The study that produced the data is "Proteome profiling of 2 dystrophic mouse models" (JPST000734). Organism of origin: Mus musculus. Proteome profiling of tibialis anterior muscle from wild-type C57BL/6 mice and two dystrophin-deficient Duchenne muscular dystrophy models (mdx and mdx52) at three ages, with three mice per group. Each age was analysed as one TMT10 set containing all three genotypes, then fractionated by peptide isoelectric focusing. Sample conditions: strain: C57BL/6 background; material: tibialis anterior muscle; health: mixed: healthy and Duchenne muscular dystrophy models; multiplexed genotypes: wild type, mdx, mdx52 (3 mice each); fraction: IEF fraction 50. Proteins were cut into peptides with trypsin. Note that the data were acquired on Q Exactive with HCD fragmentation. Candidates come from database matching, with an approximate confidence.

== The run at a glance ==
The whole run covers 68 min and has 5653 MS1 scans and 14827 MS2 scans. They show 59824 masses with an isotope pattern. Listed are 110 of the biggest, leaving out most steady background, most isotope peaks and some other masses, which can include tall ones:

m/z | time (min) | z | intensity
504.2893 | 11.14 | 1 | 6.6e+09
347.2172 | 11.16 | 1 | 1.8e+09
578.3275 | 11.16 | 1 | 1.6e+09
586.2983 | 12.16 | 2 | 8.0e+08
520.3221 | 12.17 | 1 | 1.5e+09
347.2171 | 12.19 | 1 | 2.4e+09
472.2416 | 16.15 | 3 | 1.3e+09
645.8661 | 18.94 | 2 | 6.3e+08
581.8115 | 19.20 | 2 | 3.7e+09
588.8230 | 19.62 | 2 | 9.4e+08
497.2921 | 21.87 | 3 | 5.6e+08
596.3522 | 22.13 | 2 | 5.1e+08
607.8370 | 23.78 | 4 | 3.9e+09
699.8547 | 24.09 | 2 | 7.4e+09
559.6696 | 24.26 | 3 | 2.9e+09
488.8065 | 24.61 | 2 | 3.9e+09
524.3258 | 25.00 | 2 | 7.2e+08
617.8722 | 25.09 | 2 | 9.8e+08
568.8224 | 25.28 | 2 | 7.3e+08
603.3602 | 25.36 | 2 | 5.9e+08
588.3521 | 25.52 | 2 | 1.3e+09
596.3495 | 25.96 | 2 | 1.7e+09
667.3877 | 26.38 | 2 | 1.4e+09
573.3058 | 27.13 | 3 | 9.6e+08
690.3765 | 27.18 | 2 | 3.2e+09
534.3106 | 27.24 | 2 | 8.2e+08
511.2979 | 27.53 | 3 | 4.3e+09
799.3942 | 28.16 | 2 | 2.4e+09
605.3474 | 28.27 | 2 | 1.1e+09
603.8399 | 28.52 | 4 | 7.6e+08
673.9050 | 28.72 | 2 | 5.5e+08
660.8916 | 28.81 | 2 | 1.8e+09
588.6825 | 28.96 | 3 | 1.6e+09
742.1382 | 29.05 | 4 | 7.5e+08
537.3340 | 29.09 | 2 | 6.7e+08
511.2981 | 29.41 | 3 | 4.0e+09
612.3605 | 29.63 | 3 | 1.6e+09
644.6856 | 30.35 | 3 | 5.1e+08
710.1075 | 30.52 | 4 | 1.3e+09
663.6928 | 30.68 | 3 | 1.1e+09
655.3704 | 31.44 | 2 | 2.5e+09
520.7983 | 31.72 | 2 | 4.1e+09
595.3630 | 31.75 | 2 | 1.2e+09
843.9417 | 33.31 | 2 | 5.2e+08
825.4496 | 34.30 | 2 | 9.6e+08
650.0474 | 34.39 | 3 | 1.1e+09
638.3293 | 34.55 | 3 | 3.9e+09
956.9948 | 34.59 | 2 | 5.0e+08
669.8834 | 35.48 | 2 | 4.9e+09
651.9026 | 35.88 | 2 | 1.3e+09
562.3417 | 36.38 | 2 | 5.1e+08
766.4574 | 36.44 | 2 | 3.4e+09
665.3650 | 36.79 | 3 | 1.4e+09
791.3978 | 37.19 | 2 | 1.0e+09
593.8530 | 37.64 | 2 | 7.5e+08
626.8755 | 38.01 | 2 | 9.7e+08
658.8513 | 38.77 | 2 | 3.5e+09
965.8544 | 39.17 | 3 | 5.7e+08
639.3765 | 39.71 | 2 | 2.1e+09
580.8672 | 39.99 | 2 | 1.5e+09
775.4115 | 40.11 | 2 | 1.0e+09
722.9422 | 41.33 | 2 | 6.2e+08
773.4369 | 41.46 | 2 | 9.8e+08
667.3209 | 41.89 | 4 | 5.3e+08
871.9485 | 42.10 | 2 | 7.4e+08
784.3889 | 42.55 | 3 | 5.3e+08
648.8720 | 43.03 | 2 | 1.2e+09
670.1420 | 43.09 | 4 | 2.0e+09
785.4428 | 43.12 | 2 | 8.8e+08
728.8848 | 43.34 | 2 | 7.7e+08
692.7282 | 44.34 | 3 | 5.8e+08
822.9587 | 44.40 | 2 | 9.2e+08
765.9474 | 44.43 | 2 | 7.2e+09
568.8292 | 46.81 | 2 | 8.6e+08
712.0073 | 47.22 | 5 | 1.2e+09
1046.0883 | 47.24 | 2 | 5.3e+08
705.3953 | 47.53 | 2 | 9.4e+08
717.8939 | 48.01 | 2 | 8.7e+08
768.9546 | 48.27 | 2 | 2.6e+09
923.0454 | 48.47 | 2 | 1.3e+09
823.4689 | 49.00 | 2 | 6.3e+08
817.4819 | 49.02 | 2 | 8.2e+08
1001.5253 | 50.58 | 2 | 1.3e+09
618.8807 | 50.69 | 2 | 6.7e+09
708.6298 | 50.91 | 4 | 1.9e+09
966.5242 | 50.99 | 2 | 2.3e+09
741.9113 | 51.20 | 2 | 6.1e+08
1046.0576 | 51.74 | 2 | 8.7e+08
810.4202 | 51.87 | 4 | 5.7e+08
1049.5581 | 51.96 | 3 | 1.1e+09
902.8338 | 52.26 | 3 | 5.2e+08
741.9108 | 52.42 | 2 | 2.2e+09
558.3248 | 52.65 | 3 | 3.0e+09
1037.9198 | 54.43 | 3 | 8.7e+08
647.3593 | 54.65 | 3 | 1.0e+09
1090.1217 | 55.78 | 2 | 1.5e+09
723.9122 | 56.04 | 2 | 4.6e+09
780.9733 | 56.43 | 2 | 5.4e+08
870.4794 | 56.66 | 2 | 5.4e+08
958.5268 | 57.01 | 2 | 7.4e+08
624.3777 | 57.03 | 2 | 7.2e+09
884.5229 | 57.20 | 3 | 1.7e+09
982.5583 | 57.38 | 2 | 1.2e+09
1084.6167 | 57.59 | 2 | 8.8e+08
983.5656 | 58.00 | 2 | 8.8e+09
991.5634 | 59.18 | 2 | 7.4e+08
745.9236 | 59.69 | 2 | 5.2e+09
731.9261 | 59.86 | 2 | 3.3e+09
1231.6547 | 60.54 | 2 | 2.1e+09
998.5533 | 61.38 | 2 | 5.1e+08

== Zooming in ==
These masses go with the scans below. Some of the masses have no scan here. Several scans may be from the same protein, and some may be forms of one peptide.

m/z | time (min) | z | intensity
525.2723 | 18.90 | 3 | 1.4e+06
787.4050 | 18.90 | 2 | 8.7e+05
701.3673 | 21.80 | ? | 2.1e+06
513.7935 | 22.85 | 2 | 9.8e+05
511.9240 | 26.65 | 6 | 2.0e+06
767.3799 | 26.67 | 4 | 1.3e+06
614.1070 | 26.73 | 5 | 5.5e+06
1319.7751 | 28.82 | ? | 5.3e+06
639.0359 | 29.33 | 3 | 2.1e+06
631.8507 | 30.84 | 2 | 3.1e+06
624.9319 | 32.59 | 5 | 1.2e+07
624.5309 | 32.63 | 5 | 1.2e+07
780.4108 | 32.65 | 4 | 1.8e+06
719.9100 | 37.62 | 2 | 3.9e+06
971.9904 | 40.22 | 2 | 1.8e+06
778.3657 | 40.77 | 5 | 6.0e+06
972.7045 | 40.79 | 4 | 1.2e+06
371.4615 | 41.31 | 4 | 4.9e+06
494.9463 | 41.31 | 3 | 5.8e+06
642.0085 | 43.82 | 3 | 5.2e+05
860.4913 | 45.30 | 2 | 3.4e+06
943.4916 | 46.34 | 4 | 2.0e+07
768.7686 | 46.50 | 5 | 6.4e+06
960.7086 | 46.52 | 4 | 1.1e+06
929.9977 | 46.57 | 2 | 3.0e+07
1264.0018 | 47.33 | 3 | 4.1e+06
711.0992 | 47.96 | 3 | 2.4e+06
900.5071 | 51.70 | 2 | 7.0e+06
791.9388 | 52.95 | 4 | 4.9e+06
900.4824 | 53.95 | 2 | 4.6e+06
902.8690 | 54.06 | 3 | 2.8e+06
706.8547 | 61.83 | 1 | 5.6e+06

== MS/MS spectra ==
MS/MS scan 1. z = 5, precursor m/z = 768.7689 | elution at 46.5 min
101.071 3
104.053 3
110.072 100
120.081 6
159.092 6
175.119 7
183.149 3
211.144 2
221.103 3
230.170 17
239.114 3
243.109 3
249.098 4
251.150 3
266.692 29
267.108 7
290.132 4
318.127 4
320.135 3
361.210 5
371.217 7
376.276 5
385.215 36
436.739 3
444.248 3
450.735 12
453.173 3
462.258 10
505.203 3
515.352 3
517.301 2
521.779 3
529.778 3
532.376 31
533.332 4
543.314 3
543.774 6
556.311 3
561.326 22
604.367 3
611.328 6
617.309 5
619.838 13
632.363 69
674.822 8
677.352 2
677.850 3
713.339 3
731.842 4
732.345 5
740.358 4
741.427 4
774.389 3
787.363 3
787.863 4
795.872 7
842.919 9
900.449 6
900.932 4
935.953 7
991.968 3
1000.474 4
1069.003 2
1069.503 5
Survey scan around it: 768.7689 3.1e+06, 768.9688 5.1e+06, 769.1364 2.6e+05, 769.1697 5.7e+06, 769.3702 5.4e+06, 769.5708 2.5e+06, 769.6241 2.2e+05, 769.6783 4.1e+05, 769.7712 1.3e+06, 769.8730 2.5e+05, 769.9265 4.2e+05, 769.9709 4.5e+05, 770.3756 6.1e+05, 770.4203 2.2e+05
Best match: [TMT6plex]-MTVAHMWFDNQIHEADTTEDQSGATFDK[TMT6plex]R (confidence 99%)
Protein: Sodium/potassium-transporting ATPase subunit alpha-2 (Atp1a2, Q6PIE5)
Marked peaks:
y1: 175.119
y2: 532.376
y2++: 266.692
y9++: 619.838
y10++: 677.352
y13++: 842.919
y15++: 935.953
y16++: 1000.474
y17++: 1069.003
b1: 361.210
b2: 462.258
b3: 561.326
b4: 632.363
b5++: 385.215
b6++: 450.735
b7++: 543.774
b8++: 617.309
b9++: 674.822
b10++: 731.842
b11++: 795.872
y2-NH3: 515.352
y9-NH3++: 611.328
y16-NH3++: 991.968
b2-H2O: 444.248
b3-H2O: 543.314
b11-NH3++: 787.363
a3: 533.332
a4: 604.367
HE-CO internal: 239.114
NQ internal: 243.109
HE-H2O internal: 249.098
IH internal: 251.150
HE internal: 267.108
MW-CO internal: 290.132
MW internal: 318.127
HEAD internal: 453.173
FDNQ internal: 505.203
imm Q: 101.071
imm M: 104.053
imm H: 110.072
imm F: 120.081
imm W: 159.092
tag ion: 230.170
y10++ isotope: 677.850
b10++ isotope: 732.345
b11-NH3++ isotope: 787.863
y17++ isotope: 1069.503

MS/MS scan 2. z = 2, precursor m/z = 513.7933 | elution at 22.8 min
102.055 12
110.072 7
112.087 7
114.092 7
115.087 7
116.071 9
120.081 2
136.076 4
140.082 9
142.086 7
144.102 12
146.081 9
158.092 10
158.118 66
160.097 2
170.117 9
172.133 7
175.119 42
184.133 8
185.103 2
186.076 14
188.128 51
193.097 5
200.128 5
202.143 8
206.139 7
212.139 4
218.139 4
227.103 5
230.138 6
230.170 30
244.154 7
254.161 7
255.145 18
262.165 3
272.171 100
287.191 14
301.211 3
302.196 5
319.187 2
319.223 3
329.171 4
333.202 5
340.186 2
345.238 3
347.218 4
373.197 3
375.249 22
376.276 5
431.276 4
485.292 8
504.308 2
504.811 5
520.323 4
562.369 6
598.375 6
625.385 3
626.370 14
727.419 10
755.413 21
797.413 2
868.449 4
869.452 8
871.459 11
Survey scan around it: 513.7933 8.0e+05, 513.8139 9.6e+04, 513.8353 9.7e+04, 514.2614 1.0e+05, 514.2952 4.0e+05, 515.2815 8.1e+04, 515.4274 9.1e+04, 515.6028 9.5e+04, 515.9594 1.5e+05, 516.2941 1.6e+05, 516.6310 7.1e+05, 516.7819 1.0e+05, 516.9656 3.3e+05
Best match: [TMT6plex]-GPEIEPR (confidence 70%) / [TMT6plex]-PGLEEPR (confidence 20%)
Protein: Spermine oxidase (Smox, Q99K82), if the peptide is right
Marked peaks, taking the likeliest candidate:
y1: 175.119
y2: 272.171
b1: 287.191
b4: 626.370
b5: 755.413
y1-NH3: 158.092
y2-H2O: 254.161
y2-NH3: 255.145
a3: 485.292
a4: 598.375
a5: 727.419
PEI internal: 340.186
imm E: 102.055
imm R-NH3: 112.087
tag ion: 230.170

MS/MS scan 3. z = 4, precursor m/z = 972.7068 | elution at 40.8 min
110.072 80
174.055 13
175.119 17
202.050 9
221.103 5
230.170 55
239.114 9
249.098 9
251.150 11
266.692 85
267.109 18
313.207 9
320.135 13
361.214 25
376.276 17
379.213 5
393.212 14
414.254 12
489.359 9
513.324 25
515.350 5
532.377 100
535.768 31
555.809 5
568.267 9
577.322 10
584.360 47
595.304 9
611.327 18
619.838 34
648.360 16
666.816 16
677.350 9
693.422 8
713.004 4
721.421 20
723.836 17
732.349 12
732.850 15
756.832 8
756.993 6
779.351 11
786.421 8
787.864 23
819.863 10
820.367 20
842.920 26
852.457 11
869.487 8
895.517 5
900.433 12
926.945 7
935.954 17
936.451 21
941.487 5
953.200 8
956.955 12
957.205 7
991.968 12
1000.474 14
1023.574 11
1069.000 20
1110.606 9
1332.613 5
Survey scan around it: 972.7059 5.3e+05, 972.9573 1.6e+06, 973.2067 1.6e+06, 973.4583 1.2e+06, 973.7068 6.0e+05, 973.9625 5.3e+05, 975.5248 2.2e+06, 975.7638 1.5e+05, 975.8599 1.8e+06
Compared with scan 1, this peptide measures about 47.99 Da heavier. The peaks in common include scan 1's y2, y2++, y9++, y10++, y13++, y15++, y16++ and y17++. Shifted by that mass, divided by the ion's charge: scan 1's b11++ to 819.863.
Best match: [TMT6plex]-M[Oxidation]TVAHMW[Dioxidation]FDNQIHEADTTEDQSGATFDK[TMT6plex]R (confidence 50%) / [TMT6plex]-M[Oxidation]TVAHM[Dioxidation]WFDNQIHEADTTEDQSGATFDK[TMT6plex]R (confidence 35%) / anything else (confidence 15%)
Protein: Sodium/potassium-transporting ATPase subunit alpha-2 (Atp1a2, Q6PIE5)
Marked peaks, taking the likeliest candidate:
y1: 175.119
y2: 532.377
y2++: 266.692
y5: 895.517
y7: 1023.574
y8: 1110.606
y8++: 555.809
y9++: 619.838
y10++: 677.350
y13++: 842.920
y14++: 900.433
y15++: 935.954
y16++: 1000.474
y17++: 1069.000
y17+++: 713.004
b3: 577.322
b4: 648.360
b5++: 393.212
b11++: 819.863
y2-NH3: 515.350
y9-NH3++: 611.327
y15-H2O++: 926.945
y16-NH3++: 991.968
b2-CH4SO: 414.254
b3-CH4SO: 513.324
b4-CH4SO: 584.360
b5-CH4SO: 721.421
b6-CH4SO: 852.457
HE-CO internal: 239.114
HE-H2O internal: 249.098
IH internal: 251.150
HE internal: 267.109
imm H: 110.072
tag ion: 230.170
y15++ isotope: 936.451

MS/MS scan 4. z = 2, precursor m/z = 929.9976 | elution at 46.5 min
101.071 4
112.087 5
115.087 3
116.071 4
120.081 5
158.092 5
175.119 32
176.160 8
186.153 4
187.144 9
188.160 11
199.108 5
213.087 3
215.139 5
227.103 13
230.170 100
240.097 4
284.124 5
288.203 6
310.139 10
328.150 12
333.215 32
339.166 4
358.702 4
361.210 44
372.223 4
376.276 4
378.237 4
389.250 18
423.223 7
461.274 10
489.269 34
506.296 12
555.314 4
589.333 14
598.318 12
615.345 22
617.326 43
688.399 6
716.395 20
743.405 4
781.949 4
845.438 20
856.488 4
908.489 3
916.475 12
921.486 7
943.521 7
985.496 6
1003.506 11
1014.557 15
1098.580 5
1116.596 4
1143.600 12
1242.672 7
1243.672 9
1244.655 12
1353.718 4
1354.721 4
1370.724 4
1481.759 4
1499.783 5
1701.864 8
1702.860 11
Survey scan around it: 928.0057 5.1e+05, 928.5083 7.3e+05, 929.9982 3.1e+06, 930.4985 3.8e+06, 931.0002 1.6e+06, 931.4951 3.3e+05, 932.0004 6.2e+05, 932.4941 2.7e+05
Best match: [TMT6plex]-MQQVEASLQPETLR (confidence 99%)
Protein: Serine protease inhibitor A3K (Serpina3k, P07759) (or a close relative)
Marked peaks:
y1: 175.119
y2: 288.203
y3: 389.250
y5: 615.345
y6: 743.405
y7: 856.488
y8: 943.521
y9: 1014.557
y10: 1143.600
y11: 1242.672
y12: 1370.724
b1: 361.210
b2: 489.269
b3: 617.326
b4: 716.395
b5: 845.438
b6: 916.475
b7: 1003.506
b8: 1116.596
b9: 1244.655
y1-NH3: 158.092
y3-NH3: 372.223
y5-NH3: 598.318
y13-NH3: 1481.759
b7-H2O: 985.496
b8-H2O: 1098.580
a1: 333.215
a2: 461.274
a3: 589.333
a4: 688.399
precursor-NH3++: 921.486
TL-CO internal: 187.144
PE-CO internal: 199.108
TL internal: 215.139
PE internal: 227.103
PET-H2O internal: 310.139
PET internal: 328.150
imm Q: 101.071
imm R-NH3: 112.087
tag ion: 230.170
y11 isotope: 1243.672

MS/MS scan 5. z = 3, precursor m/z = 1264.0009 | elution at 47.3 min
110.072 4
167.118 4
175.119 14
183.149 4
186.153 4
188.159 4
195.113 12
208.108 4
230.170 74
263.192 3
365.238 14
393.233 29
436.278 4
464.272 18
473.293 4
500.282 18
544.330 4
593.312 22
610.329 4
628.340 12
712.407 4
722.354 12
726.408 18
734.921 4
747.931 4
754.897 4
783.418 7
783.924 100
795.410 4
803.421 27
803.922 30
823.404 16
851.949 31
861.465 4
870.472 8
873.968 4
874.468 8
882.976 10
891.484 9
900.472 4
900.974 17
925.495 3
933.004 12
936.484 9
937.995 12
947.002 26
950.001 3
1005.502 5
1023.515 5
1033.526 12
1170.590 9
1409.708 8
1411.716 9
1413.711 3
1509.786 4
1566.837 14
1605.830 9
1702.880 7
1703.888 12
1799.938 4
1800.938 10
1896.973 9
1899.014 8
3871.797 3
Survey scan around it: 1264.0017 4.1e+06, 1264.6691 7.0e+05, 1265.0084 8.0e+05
Best match: [TMT6plex]-YAEETLSAK[TMT6plex]DPTQPPPPPLQHYLEQPVER picked at isotope +1 (confidence 99%)
Protein: Obscurin (Obscn, A2AAJ9)
Marked peaks:
y1: 175.119
y4: 500.282
y5: 628.340
y7: 870.472
y8: 1033.526
y9: 1170.590
y11: 1411.716
y12++: 754.897
y13: 1605.830
y13++: 803.421
y14: 1702.880
y14++: 851.949
y15: 1799.938
y15++: 900.472
y16: 1896.973
b1: 393.233
b2: 464.272
b3: 593.312
b4: 722.354
b5: 823.404
b6: 936.484
b7: 1023.515
b9++: 726.408
b10: 1566.837
b10++: 783.924
b12++: 882.976
b13++: 947.002
y5-H2O: 610.329
b7-H2O: 1005.502
b12-H2O++: 873.968
b12-NH3++: 874.468
b13-H2O++: 937.995
a1: 365.238
a2: 436.278
a5: 795.410
PP-CO internal: 167.118
PP internal: 195.113
K[TMT6plex]D internal: 473.293
AK[TMT6plex]D internal: 544.330
imm H: 110.072
tag ion: 230.170
y13++ isotope: 803.922
y15++ isotope: 900.974
y14 isotope: 1703.888
y15 isotope: 1800.938

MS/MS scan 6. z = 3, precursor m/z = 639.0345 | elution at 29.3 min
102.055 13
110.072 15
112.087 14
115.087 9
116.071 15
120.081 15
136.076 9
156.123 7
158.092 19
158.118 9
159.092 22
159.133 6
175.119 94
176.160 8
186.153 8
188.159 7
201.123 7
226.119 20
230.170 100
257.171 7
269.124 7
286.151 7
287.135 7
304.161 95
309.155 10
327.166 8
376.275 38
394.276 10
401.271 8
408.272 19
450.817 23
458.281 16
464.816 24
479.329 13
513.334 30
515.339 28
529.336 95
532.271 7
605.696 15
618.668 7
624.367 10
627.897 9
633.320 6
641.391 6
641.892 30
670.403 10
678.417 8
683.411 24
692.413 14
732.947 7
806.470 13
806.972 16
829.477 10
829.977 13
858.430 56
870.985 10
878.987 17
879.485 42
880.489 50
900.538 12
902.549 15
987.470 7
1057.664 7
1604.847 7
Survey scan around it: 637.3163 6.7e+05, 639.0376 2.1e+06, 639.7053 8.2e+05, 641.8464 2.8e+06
Best match: [TMT6plex]-K[Succinyl]K[TMT6plex]LEPQTVEER (confidence 90%)
Protein: Obscurin (Obscn, A2AAJ9)
Marked peaks:
y1: 175.119
y2: 304.161
y4: 532.271
y5: 633.320
y7: 858.430
y8: 987.470
b1: 458.281
b2++: 408.272
b3++: 464.816
b4: 1057.664
b4++: 529.336
b6++: 641.892
b7++: 692.413
b9++: 806.470
b10++: 870.985
y1-NH3: 158.092
y2-H2O: 286.151
y2-NH3: 287.135
b7-H2O++: 683.411
b8-H2O++: 732.947
TV internal: 201.123
PQ internal: 226.119
PQT-H2O internal: 309.155
PQT internal: 327.166
imm E: 102.055
imm R-NH3: 112.087
tag ion: 230.170
b9++ isotope: 806.972

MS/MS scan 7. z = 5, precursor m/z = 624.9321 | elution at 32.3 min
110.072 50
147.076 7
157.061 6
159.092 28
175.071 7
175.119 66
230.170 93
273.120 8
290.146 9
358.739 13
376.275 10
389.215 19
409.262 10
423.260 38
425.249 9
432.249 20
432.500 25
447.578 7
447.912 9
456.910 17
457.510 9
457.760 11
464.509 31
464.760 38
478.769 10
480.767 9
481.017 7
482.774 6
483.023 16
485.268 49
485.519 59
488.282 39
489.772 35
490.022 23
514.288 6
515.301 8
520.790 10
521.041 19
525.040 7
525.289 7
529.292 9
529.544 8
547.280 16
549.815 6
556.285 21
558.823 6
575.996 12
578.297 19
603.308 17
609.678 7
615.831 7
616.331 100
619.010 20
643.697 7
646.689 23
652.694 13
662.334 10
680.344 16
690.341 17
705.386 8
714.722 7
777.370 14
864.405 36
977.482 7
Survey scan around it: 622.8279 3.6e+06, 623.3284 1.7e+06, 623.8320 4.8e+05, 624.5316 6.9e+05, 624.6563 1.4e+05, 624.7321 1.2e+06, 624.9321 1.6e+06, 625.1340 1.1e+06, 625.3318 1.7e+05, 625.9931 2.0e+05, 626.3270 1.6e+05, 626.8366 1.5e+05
Best match: [TMT6plex]-K[TMT6plex]EEPSSDHK[TMT6plex]ETWLSSSDVVDR picked at isotope +2 (confidence 99%)
Protein: Cardiomyopathy-associated protein 5 (Cmya5, Q70KF4)
Marked peaks:
y1: 175.119
y2: 290.146
y3: 389.215
y4: 488.282
y5: 603.308
y6: 690.341
y7: 777.370
y8: 864.405
y9: 977.482
b2++: 358.739
b3++: 423.260
b5++: 515.301
b6++: 558.823
b7++: 616.331
b8+++: 456.910
b9+++: 575.996
b10+++: 619.010
b11+++: 652.694
b12+++: 714.722
y2-NH3: 273.120
b6-H2O++: 549.815
SS-CO internal: 147.076
SS-H2O internal: 157.061
SS internal: 175.071
imm H: 110.072
imm W: 159.092
tag ion: 230.170

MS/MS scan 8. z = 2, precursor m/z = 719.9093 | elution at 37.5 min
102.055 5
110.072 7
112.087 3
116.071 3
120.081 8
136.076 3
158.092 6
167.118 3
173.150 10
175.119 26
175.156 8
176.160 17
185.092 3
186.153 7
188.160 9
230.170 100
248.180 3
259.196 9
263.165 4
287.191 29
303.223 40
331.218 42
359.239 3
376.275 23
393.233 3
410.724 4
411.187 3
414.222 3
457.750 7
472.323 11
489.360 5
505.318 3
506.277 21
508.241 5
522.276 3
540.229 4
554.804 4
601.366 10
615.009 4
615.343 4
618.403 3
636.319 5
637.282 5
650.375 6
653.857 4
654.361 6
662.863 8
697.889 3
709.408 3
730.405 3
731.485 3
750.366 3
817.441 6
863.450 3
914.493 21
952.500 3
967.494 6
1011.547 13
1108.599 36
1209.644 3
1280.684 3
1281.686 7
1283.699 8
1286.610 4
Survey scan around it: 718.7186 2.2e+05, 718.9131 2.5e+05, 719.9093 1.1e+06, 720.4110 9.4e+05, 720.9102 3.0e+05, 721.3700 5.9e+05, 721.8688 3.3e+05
Best match: [TMT6plex]-TPPPSEELLAR (confidence 99%)
Protein: Peptide chain release factor 1-like, mitochondrial (Mtrf1l, Q8BJU9)
Marked peaks:
y1: 175.119
y3: 359.239
y4: 472.323
y5: 601.366
y6: 730.405
y7: 817.441
y8: 914.493
y8++: 457.750
y9: 1011.547
y9++: 506.277
y10: 1108.599
y10++: 554.804
b1: 331.218
b5: 709.408
b7: 967.494
y1-NH3: 158.092
a1: 303.223
PS internal: 185.092
PPSE internal: 411.187
PPPSE internal: 508.241
PPSEE internal: 540.229
PPPSEE internal: 637.282
imm E: 102.055
imm R-NH3: 112.087
tag ion: 230.170

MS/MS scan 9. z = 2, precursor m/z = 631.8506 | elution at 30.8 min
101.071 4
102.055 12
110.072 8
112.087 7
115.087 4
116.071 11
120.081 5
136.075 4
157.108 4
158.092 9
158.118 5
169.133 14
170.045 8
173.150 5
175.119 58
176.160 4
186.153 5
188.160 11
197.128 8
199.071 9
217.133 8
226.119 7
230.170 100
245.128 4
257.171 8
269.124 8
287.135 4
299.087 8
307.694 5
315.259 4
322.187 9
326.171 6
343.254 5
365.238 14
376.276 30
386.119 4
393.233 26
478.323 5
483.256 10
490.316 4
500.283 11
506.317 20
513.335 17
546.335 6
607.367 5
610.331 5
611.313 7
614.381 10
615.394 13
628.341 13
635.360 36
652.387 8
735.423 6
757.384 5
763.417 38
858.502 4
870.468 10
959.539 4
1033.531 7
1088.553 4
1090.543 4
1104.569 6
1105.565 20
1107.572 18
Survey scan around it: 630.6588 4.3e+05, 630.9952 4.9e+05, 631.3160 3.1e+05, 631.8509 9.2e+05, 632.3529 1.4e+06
Best match: [TMT6plex]-YLEQPVER (confidence 99%)
Protein: Obscurin (Obscn, A2AAJ9)
Marked peaks:
y1: 175.119
y4: 500.283
y5: 628.341
y6: 757.384
y7: 870.468
b1: 393.233
b2: 506.317
b3: 635.360
b4: 763.417
b6: 959.539
y1-H2O: 157.108
y1-NH3: 158.092
y2-NH3: 287.135
y4-NH3: 483.256
y5-H2O: 610.331
y5-NH3: 611.313
a1: 365.238
a2: 478.323
a3: 607.367
a4: 735.423
PVE internal: 326.171
imm Q: 101.071
imm E: 102.055
imm R-NH3: 112.087
imm Y: 136.075
tag ion: 230.170

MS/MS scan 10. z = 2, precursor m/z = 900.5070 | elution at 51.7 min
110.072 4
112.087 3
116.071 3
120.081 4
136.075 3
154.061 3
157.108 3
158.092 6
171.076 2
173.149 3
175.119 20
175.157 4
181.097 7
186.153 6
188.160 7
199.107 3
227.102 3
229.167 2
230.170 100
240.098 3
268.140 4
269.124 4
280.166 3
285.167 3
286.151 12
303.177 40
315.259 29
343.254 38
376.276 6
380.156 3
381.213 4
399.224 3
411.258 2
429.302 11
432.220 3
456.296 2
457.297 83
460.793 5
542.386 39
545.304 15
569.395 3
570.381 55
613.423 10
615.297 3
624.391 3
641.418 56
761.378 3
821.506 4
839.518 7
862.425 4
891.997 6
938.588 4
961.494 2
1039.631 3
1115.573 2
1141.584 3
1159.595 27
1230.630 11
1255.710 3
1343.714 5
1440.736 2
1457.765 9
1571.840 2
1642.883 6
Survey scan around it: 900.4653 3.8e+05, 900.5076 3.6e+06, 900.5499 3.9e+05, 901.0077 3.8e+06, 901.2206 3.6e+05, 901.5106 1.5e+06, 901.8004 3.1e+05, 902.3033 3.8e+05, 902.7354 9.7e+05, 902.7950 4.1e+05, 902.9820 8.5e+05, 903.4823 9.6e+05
Best match: [TMT6plex]-LNLAPTVTSELEQR (confidence 99%)
Protein: Cardiomyopathy-associated protein 5 (Cmya5, Q70KF4)
Marked peaks:
y1: 175.119
y2: 303.177
y3: 432.220
y4: 545.304
y6: 761.378
y7: 862.425
y8: 961.494
y10: 1159.595
y11: 1230.630
y12: 1343.714
y13: 1457.765
b1: 343.254
b2: 457.297
b3: 570.381
b4: 641.418
b6: 839.518
b7: 938.588
b8: 1039.631
b10: 1255.710
y1-H2O: 157.108
y1-NH3: 158.092
y2-H2O: 285.167
y2-NH3: 286.151
y10-H2O: 1141.584
y13-NH3: 1440.736
b4-NH3: 624.391
b6-H2O: 821.506
a1: 315.259
a2: 429.302
a3: 542.386
a4: 613.423
precursor-NH3++: 891.997
PT-H2O internal: 181.097
PT internal: 199.107
PTVT internal: 399.224
PTVTSE internal: 615.297
imm R-NH3: 112.087
tag ion: 230.170

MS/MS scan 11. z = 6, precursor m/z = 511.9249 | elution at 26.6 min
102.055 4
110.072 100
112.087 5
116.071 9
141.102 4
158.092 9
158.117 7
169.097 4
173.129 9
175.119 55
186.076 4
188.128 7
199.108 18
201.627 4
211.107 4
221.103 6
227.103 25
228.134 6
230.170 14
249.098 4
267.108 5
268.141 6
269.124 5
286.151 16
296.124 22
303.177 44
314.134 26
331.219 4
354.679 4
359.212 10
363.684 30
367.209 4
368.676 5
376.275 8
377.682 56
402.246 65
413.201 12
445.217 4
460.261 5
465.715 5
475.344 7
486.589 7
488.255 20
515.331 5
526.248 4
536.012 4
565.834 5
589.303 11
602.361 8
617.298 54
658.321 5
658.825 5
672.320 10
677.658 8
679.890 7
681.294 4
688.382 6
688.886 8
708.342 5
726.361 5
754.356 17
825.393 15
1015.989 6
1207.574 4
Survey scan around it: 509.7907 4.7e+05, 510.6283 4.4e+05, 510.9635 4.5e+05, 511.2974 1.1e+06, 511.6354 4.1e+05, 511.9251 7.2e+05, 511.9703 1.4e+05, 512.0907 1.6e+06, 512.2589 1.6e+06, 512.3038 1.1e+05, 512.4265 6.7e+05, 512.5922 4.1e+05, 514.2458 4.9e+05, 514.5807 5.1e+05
Best match: [TMT6plex]-EEEHAPESIVHREEEHAPESIVQR (confidence 99%)
Protein: a variant or close relative of Cardiomyopathy-associated protein 5 (Cmya5, Q70KF4)
Marked peaks:
y1: 175.119
y2: 303.177
y3: 402.246
y3++: 201.627
y4: 515.331
y5: 602.361
b1: 359.212
b2: 488.255
b3: 617.298
b4: 754.356
b4++: 377.682
b5: 825.393
b5++: 413.201
b7++: 526.248
b15++: 1015.989
b15+++: 677.658
y1-NH3: 158.092
y2-NH3: 286.151
b4-H2O++: 368.676
a1: 331.219
a2: 460.261
a3: 589.303
a4: 726.361
AP-CO internal: 141.102
AP internal: 169.097
PE-CO internal: 199.108
PE internal: 227.103
VQ internal: 228.134
EH-H2O internal: 249.098
EH internal: 267.108
PES-H2O internal: 296.124
PES internal: 314.134
imm E: 102.055
imm H: 110.072
imm R-NH3: 112.087
tag ion: 230.170

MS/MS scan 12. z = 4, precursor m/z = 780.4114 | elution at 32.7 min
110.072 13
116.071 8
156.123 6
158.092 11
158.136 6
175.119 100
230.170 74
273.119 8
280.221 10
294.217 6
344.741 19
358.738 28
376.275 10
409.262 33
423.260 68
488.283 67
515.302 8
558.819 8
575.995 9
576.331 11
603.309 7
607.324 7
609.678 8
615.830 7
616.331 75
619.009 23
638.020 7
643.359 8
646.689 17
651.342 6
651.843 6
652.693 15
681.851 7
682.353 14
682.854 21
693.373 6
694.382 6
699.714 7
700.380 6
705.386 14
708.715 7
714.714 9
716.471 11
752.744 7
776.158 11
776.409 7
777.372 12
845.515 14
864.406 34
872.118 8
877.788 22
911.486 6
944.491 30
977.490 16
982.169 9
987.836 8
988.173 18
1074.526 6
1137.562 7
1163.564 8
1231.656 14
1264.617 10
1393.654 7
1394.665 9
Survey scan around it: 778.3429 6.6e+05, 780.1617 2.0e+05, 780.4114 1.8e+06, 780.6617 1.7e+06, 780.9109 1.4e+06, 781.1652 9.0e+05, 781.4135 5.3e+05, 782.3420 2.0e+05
Best match: [TMT6plex]-K[TMT6plex]EEPSSDHK[TMT6plex]ETWLSSSDVVDR (confidence 99%)
Protein: Cardiomyopathy-associated protein 5 (Cmya5, Q70KF4)
Marked peaks:
y1: 175.119
y4: 488.283
y5: 603.309
y7: 777.372
y8: 864.406
y9: 977.490
y10: 1163.564
y11: 1264.617
y12: 1393.654
y14++: 944.491
y18++: 1137.562
b1++: 294.217
b2: 716.471
b2++: 358.738
b3: 845.515
b3++: 423.260
b5++: 515.302
b6++: 558.819
b7: 1231.656
b7++: 616.331
b9+++: 575.995
b10+++: 619.009
b11+++: 652.693
b12+++: 714.714
b17+++: 877.788
b20+++: 982.169
y1-NH3: 158.092
y2-NH3: 273.119
b7-H2O++: 607.324
precursor-NH3++++: 776.158
imm H: 110.072
tag ion: 230.170
b9+++ isotope: 576.331
precursor-NH3++++ isotope: 776.409
y12 isotope: 1394.665

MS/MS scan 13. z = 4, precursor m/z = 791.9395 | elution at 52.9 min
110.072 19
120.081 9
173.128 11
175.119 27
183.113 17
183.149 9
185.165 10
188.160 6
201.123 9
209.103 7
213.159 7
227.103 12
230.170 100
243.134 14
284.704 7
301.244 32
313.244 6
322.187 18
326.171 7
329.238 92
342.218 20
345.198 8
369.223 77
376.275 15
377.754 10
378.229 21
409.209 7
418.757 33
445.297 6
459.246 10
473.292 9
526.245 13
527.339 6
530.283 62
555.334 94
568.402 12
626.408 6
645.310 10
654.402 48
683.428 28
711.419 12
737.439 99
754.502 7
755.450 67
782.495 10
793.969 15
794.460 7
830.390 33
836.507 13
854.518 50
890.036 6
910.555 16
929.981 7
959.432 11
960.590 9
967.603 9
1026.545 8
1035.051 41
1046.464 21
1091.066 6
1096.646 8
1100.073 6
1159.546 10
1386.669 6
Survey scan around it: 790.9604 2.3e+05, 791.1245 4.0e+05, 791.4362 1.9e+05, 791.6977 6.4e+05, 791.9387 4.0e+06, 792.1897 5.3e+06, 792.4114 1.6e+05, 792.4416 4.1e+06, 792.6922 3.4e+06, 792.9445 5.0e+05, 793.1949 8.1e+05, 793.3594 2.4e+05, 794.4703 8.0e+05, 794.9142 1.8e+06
Best match: [TMT6plex]-VPEVTVLEPLK[TMT6plex]DVQLSEGQDAHFR (confidence 99%)
Protein: Obscurin (Obscn, A2AAJ9)
Marked peaks:
y1: 175.119
y2: 322.187
y3: 459.246
y4: 530.283
y5: 645.310
y7: 830.390
y8: 959.432
y9: 1046.464
y10: 1159.546
y12: 1386.669
y14++: 929.981
y16++: 1035.051
b1: 329.238
b3: 555.334
b4: 654.402
b5: 755.450
b6: 854.518
b7: 967.603
b8: 1096.646
b12++: 890.036
y16-NH3++: 1026.545
y17-NH3++: 1091.066
b5-H2O: 737.439
b6-H2O: 836.507
a1: 301.244
a3: 527.339
a4: 626.408
VT-CO internal: 173.128
VT-H2O internal: 183.113
VL-CO internal: 185.165
VT internal: 201.123
AH internal: 209.103
VL internal: 213.159
PE internal: 227.103
LE internal: 243.134
PEV internal: 326.171
K[TMT6plex]D-CO internal: 445.297
K[TMT6plex]D internal: 473.292
PLK[TMT6plex] internal: 568.402
PLK[TMT6plex]D internal: 683.428
PLK[TMT6plex]DV internal: 782.495
PLK[TMT6plex]DVQ internal: 910.555
imm H: 110.072
imm F: 120.081
tag ion: 230.170

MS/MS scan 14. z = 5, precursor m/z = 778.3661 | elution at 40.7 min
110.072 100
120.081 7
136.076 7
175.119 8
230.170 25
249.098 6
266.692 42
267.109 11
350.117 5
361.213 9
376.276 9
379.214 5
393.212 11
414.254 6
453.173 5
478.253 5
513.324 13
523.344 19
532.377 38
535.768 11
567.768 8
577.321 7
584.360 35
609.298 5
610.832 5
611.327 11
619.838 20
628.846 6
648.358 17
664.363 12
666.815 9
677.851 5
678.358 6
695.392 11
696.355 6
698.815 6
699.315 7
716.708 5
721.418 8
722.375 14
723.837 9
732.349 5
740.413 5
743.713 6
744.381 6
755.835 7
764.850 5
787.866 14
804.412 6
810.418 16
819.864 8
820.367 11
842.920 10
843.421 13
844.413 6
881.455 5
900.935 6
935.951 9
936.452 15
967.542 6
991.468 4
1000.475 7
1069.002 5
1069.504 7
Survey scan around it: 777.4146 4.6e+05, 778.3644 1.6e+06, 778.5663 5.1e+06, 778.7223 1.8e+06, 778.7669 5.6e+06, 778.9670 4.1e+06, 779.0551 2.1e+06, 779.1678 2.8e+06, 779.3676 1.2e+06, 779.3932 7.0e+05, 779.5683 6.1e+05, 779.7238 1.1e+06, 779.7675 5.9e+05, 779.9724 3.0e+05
Best match: [TMT6plex]-M[Oxidation]TVAHMW[Dioxidation]FDNQIHEADTTEDQSGATFDK[TMT6plex]R (confidence 45%) / [TMT6plex]-M[Oxidation]TVAHM[Dioxidation]WFDNQIHEADTTEDQSGATFDK[TMT6plex]R (confidence 45%)
Protein: Sodium/potassium-transporting ATPase subunit alpha-2 (Atp1a2, Q6PIE5)
Marked peaks, taking the likeliest candidate:
y1: 175.119
y2: 532.377
y2++: 266.692
y9++: 619.838
y13++: 842.920
y15++: 935.951
y16++: 1000.475
y17++: 1069.002
b2: 478.253
b3: 577.321
b4: 648.358
b5++: 393.212
b7++: 567.768
b9++: 698.815
b10++: 755.835
b11++: 819.864
y9-H2O++: 610.832
y9-NH3++: 611.327
b2-CH4SO: 414.254
b3-CH4SO: 513.324
b4-CH4SO: 584.360
b5-CH4SO: 721.418
HE-H2O internal: 249.098
HE internal: 267.109
MW[Dioxidation] internal: 350.117
HEAD internal: 453.173
imm H: 110.072
imm F: 120.081
tag ion: 230.170
b9++ isotope: 699.315
b11++ isotope: 820.367
y13++ isotope: 843.421
y15++ isotope: 936.452
y17++ isotope: 1069.504

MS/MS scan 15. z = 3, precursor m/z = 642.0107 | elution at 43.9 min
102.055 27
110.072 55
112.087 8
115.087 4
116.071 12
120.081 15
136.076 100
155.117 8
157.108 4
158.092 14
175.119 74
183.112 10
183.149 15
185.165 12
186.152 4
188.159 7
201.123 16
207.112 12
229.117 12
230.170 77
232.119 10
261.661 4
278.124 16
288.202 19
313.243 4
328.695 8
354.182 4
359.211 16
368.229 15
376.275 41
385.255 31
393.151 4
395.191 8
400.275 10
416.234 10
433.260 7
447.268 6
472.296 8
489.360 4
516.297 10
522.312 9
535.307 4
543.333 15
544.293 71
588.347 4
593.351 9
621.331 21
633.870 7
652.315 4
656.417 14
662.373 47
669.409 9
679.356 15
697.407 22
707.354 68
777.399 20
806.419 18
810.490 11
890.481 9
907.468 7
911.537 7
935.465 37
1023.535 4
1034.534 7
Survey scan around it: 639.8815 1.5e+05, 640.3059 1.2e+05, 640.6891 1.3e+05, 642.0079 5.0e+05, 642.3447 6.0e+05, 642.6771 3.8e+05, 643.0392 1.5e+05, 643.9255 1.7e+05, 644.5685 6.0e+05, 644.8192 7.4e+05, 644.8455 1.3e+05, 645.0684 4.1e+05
Best match: [TMT6plex]-EGQYVEVLDS[Dehydrated]AHPLR (confidence 90%)
Protein: Obscurin (Obscn, A2AAJ9)
Marked peaks:
y1: 175.119
y2: 288.202
y3: 385.255
y4: 522.312
y4++: 261.661
y5: 593.351
y6: 662.373
y7: 777.399
y8: 890.481
b1: 359.211
b2: 416.234
b3: 544.293
b4: 707.354
b5: 806.419
b6: 935.465
b7: 1034.534
y1-H2O: 157.108
y1-NH3: 158.092
y3-NH3: 368.229
a3: 516.297
a4: 679.356
a6: 907.468
VE-CO internal: 201.123
VE internal: 229.117
S[Dehydrated]AH internal: 278.124
DS[Dehydrated]AH internal: 393.151
imm E: 102.055
imm H: 110.072
imm R-NH3: 112.087
imm Y: 136.076
tag ion: 230.170

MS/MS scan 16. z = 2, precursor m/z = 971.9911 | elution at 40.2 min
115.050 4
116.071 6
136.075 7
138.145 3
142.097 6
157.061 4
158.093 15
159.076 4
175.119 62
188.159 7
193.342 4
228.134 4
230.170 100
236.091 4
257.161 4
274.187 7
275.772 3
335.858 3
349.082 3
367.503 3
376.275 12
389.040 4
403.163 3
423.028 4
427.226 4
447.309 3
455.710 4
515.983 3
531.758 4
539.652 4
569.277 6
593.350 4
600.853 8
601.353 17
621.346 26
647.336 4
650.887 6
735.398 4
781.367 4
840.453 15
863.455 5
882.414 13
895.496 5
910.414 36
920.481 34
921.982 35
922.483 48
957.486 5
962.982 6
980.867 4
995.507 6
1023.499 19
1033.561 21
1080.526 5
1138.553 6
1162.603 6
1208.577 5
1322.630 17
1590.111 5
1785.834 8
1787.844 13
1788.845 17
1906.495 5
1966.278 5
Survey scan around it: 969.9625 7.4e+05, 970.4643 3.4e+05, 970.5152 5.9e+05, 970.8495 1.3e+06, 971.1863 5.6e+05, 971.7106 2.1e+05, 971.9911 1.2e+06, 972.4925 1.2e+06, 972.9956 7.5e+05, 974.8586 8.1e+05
Best match: [TMT6plex]-YK[Succinyl]C[Carbamidomethyl]EIGGASSSSIVR (confidence 90%)
Protein: Obscurin (Obscn, A2AAJ9)
Marked peaks:
y1: 175.119
y2: 274.187
y7: 735.398
y9: 863.455
y10: 920.481
y11: 1033.561
y12: 1162.603
y13: 1322.630
b2: 621.346
b3: 781.367
b4: 910.414
b5: 1023.499
b6: 1080.526
b7++: 569.277
b8: 1208.577
y1-NH3: 158.093
y2-NH3: 257.161
a2: 593.350
a5: 995.507
precursor-H2O++: 962.982
GG internal: 115.050
AS internal: 159.076
IGG internal: 228.134
C[Carbamidomethyl]EI internal: 403.163
imm Y: 136.075
tag ion: 230.170

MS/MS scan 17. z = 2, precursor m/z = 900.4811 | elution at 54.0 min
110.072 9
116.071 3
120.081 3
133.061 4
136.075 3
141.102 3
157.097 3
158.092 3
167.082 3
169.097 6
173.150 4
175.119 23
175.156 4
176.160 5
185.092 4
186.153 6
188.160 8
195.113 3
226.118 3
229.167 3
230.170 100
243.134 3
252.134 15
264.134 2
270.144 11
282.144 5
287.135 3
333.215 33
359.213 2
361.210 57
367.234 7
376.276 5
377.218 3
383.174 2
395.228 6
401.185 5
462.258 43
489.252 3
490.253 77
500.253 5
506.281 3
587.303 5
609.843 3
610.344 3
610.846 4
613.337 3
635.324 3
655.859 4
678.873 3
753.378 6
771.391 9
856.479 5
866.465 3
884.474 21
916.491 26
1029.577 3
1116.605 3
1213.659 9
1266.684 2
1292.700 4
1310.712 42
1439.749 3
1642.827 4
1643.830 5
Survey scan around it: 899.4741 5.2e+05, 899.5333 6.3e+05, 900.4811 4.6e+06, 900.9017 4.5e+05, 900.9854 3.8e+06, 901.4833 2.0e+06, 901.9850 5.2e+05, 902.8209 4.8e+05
Best match: [TMT6plex]-MEPPSIPATMVLER (confidence 99%)
Protein: Cardiomyopathy-associated protein 5 (Cmya5, Q70KF4)
Marked peaks:
y1: 175.119
y8: 916.491
y9: 1029.577
y10: 1116.605
y11: 1213.659
y12: 1310.712
y12++: 655.859
y13: 1439.749
b1: 361.210
b2: 490.253
b3: 587.303
b5: 771.391
b6: 884.474
y1-NH3: 158.092
y2-NH3: 287.135
y9-H2O++: 506.281
y12-H2O: 1292.700
b5-H2O: 753.378
b6-H2O: 866.465
a1: 333.215
a2: 462.258
a6: 856.479
PA-CO internal: 141.102
PS-CO internal: 157.097
PS-H2O internal: 167.082
PA internal: 169.097
PS internal: 185.092
PP internal: 195.113
LE internal: 243.134
PAT-H2O internal: 252.134
PPS-H2O internal: 264.134
PAT internal: 270.144
PPS internal: 282.144
PPSI internal: 395.228
PATM internal: 401.185
PATMV internal: 500.253
PATMVL internal: 613.337
tag ion: 230.170

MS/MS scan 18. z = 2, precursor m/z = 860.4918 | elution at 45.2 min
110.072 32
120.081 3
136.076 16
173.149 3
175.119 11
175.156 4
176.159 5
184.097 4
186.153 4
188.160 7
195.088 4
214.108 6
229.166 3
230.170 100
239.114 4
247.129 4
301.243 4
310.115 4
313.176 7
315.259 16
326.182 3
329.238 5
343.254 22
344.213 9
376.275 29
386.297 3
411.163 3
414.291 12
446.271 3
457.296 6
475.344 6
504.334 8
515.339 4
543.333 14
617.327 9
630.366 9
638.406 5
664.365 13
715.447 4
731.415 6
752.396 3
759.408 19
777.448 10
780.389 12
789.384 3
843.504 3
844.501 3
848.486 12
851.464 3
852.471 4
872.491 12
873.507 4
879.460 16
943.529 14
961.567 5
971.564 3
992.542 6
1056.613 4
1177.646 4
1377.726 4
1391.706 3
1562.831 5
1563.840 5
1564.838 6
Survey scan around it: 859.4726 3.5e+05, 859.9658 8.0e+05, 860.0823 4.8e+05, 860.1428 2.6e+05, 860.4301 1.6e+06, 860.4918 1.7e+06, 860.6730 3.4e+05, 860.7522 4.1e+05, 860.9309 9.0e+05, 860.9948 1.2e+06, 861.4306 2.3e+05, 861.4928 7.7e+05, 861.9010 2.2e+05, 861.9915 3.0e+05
Best match: [TMT6plex]-LAESEIALC[Carbamidomethyl]QK[TMT6plex] (confidence 99%)
Protein: Peptide chain release factor 1-like, mitochondrial (Mtrf1l, Q8BJU9)
Marked peaks:
y1: 376.275
y2: 504.334
y3: 664.365
y4: 777.448
y5: 848.486
y6: 961.567
y8: 1177.646
y10: 1377.726
b1: 343.254
b2: 414.291
b3: 543.333
b4: 630.366
b5: 759.408
b6: 872.491
b7: 943.529
b8: 1056.613
a1: 315.259
a2: 386.297
a3: 515.339
a5: 731.415
a6: 844.501
tag ion: 230.170

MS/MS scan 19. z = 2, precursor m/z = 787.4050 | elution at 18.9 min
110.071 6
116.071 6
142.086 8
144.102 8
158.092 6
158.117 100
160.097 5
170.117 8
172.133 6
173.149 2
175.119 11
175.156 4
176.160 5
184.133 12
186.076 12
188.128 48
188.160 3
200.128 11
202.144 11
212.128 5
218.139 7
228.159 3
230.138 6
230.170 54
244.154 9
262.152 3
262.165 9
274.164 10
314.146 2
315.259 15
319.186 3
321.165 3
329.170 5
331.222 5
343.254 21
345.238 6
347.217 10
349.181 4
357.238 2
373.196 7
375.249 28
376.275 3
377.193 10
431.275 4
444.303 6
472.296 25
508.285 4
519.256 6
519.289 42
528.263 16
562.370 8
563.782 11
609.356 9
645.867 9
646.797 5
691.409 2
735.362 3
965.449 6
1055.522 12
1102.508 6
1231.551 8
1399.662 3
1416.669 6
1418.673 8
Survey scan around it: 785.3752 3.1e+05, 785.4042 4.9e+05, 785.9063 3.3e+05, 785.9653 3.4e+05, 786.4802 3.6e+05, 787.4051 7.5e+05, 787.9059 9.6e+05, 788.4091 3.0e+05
Best match: [TMT6plex]-IEHTETDAVSSR (confidence 99%)
Protein: Mechanosensitive cation channel TMEM63B (Tmem63b, Q3TWI9)
Marked peaks:
y1: 175.119
y2: 262.152
y3: 349.181
y5: 519.289
y7: 735.362
y9: 965.449
y10: 1102.508
y11: 1231.551
b1: 343.254
b2: 472.296
b3: 609.356
b7: 1055.522
b7++: 528.263
b8++: 563.782
y1-NH3: 158.092
b7-H2O++: 519.256
a1: 315.259
a2: 444.303
imm H: 110.071
tag ion: 230.170

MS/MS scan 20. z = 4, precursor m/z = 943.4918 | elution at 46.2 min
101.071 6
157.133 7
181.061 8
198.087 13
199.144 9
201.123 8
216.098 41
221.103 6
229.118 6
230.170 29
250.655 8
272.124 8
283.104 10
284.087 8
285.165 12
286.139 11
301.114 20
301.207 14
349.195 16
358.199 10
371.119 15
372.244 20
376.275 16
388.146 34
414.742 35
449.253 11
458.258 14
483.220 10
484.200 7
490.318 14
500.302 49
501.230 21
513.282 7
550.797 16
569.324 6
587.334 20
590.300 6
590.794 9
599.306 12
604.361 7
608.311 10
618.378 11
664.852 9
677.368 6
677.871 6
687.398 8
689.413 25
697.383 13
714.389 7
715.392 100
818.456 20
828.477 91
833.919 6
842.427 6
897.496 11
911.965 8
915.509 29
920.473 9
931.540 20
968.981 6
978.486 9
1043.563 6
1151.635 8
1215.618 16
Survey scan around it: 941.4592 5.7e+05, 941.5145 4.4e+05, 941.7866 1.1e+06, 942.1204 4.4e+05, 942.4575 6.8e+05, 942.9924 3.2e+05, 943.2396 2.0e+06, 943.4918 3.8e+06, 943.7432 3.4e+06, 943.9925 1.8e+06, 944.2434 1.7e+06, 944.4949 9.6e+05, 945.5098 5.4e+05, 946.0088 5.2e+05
Best match: [TMT6plex]-AAQEQELESLREQLASVNHNIEEVEADMK[TMT6plex] picked at isotope +2 (confidence 40%) / anything else (confidence 60%)
Protein: Coiled-coil domain-containing protein 22 (Ccdc22, Q9JIG7), if the peptide is right
Marked peaks:
y1: 376.275
b1: 301.207
b2: 372.244
b3: 500.302
imm Q: 101.071
tag ion: 230.170

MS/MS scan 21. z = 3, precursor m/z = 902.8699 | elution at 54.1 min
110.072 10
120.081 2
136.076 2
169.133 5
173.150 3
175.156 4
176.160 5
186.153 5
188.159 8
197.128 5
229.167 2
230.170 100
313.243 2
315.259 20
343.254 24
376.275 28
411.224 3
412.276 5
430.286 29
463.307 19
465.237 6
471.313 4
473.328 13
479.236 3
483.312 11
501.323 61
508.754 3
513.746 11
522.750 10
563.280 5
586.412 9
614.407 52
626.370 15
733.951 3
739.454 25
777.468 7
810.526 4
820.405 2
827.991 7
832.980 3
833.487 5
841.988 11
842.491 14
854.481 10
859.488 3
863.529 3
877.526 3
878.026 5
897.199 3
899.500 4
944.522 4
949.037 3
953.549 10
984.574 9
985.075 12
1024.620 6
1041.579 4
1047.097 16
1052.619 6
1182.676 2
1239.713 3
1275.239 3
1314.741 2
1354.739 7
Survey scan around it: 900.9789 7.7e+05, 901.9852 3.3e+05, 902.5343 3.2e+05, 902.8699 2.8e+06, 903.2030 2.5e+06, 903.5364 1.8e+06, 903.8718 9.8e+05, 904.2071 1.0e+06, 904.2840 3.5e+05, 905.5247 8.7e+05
Best match: [TMT6plex]-ISALPVVDESGK[TMT6plex]VVDIYSK[TMT6plex] (confidence 99%)
Protein: 5'-AMP-activated protein kinase subunit gamma-2 (Prkag2, Q91WG5)
Marked peaks:
y1: 376.275
y2: 463.307
y3: 626.370
y4: 739.454
y5: 854.481
y6: 953.549
y7: 1052.619
y9++: 733.951
y10++: 777.468
y11++: 841.988
y12++: 899.500
y13++: 949.037
y15++: 1047.097
y18++: 1182.676
b1: 343.254
b2: 430.286
b3: 501.323
b4: 614.407
b6: 810.526
b8: 1024.620
b12++: 827.991
b13++: 877.526
b15++: 984.574
y11-H2O++: 832.980
b2-H2O: 412.276
b3-H2O: 483.312
a1: 315.259
a3: 473.328
a4: 586.412
precursor-NH3+++: 897.199
PV-CO internal: 169.133
PV internal: 197.128
PVVD internal: 411.224
imm Y: 136.076
tag ion: 230.170
y11-H2O++ isotope: 833.487
y11++ isotope: 842.491
b13++ isotope: 878.026
b15++ isotope: 985.075

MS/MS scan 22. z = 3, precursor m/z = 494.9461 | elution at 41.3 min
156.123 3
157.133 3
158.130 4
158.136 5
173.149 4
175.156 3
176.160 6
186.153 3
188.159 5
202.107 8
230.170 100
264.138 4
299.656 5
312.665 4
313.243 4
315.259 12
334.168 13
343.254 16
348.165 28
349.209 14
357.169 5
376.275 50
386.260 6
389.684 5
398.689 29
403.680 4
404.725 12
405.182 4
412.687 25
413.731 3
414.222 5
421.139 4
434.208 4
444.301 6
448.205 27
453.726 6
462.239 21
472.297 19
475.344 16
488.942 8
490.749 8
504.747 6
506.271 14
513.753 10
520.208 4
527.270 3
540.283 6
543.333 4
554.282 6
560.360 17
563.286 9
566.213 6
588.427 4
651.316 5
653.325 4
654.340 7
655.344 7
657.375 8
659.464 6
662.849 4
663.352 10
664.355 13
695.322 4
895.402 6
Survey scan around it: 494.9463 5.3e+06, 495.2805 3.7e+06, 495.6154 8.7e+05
Best match: [TMT6plex]-IEANEALVK[TMT6plex] and a calcium ion in place of two protons (+37.947 Da), position not fixed by the fragments (confidence 90%)
Protein: ATP synthase F(1) complex subunit delta, mitochondrial (Atp5f1d, Q9D3D9)
Marked peaks:
y1: 376.275
y2: 475.344
y3: 588.427
y4: 659.464
y5++: 413.731
y7++: 506.271
b1: 343.254
b2: 472.297
b3: 543.333
b4: 657.375
b6: 895.402
y5-H2O++: 404.725
y6-NH3++: 462.239
a1: 315.259
a2: 444.301
precursor-H2O+++: 488.942
tag ion: 230.170

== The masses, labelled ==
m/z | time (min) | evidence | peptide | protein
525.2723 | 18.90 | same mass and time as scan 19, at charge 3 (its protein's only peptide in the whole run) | [TMT6plex]-IEHTETDAVSSR | Tmem63b (rests on one peptide)
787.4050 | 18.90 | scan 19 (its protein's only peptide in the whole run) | [TMT6plex]-IEHTETDAVSSR | Tmem63b (rests on one peptide)
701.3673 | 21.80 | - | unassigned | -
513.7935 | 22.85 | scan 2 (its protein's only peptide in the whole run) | [TMT6plex]-GPEIEPR (uncertain) | Smox, if the peptide is right (rests on one peptide)
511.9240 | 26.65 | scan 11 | [TMT6plex]-EEEHAPESIVHREEEHAPESIVQR | a variant or close relative of Cmya5
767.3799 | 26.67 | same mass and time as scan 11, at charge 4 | [TMT6plex]-EEEHAPESIVHREEEHAPESIVQR | a variant or close relative of Cmya5
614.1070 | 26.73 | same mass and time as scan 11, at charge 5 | [TMT6plex]-EEEHAPESIVHREEEHAPESIVQR | a variant or close relative of Cmya5
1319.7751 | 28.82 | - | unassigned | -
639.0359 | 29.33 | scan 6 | [TMT6plex]-K[Succinyl]K[TMT6plex]LEPQTVEER | Obscn
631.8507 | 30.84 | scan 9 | [TMT6plex]-YLEQPVER | Obscn
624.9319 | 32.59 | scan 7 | [TMT6plex]-K[TMT6plex]EEPSSDHK[TMT6plex]ETWLSSSDVVDR picked at isotope +2 | Cmya5
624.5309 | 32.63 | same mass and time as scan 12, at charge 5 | [TMT6plex]-K[TMT6plex]EEPSSDHK[TMT6plex]ETWLSSSDVVDR | Cmya5
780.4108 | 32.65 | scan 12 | [TMT6plex]-K[TMT6plex]EEPSSDHK[TMT6plex]ETWLSSSDVVDR | Cmya5
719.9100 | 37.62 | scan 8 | [TMT6plex]-TPPPSEELLAR | Mtrf1l
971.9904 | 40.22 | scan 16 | [TMT6plex]-YK[Succinyl]C[Carbamidomethyl]EIGGASSSSIVR | Obscn
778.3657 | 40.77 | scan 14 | [TMT6plex]-M[Oxidation]TVAHMW[Dioxidation]FDNQIHEADTTEDQSGATFDK[TMT6plex]R (site uncertain) | Atp1a2
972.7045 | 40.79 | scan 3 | [TMT6plex]-M[Oxidation]TVAHMW[Dioxidation]FDNQIHEADTTEDQSGATFDK[TMT6plex]R (site uncertain) | Atp1a2
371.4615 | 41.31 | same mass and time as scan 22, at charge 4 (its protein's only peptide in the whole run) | [TMT6plex]-IEANEALVK[TMT6plex] with a calcium ion in place of two protons (+37.947 Da) (unlocalised) | Atp5f1d (rests on one peptide)
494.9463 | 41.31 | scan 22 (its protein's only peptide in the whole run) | [TMT6plex]-IEANEALVK[TMT6plex], carrying a calcium ion in place of two protons (+37.947 Da) at an undetermined site | Atp5f1d (rests on one peptide)
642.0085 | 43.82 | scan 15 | [TMT6plex]-EGQYVEVLDS[Dehydrated]AHPLR | Obscn
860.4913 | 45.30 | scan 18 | [TMT6plex]-LAESEIALC[Carbamidomethyl]QK[TMT6plex] | Mtrf1l
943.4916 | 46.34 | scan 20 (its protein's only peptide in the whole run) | [TMT6plex]-AAQEQELESLREQLASVNHNIEEVEADMK[TMT6plex] picked at isotope +2 (only a guess) | Ccdc22, if the peptide is right (rests on one peptide)
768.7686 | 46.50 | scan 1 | [TMT6plex]-MTVAHMWFDNQIHEADTTEDQSGATFDK[TMT6plex]R | Atp1a2
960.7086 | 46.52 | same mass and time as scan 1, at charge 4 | [TMT6plex]-MTVAHMWFDNQIHEADTTEDQSGATFDK[TMT6plex]R | Atp1a2
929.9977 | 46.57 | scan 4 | [TMT6plex]-MQQVEASLQPETLR | Serpina3k (or a close relative)
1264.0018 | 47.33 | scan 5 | [TMT6plex]-YAEETLSAK[TMT6plex]DPTQPPPPPLQHYLEQPVER picked at isotope +1 | Obscn
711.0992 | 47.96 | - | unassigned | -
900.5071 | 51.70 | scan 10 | [TMT6plex]-LNLAPTVTSELEQR | Cmya5
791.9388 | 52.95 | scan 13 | [TMT6plex]-VPEVTVLEPLK[TMT6plex]DVQLSEGQDAHFR | Obscn
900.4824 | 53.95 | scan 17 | [TMT6plex]-MEPPSIPATMVLER | Cmya5
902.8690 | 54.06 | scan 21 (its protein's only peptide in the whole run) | [TMT6plex]-ISALPVVDESGK[TMT6plex]VVDIYSK[TMT6plex] | Prkag2 (rests on one peptide)
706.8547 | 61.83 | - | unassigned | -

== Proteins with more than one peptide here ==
- Scans 5, 6, 9, 13, 15 and 16: 6 peptides of Obscurin (Obscn, A2AAJ9). These scans cover residues 2425-2435, 3597-3611, 5193-5216, 6574-6588 and 6756-6784 of its 8886 residues.
- Scans 7, 10, 11, 12 and 17: 4 peptides of Cardiomyopathy-associated protein 5 (Cmya5, Q70KF4) or of its close relatives.
- Scans 8 and 18: 2 peptides of Peptide chain release factor 1-like, mitochondrial (Mtrf1l, Q8BJU9). These scans cover residues 21-31 and 88-98 of its 373 residues.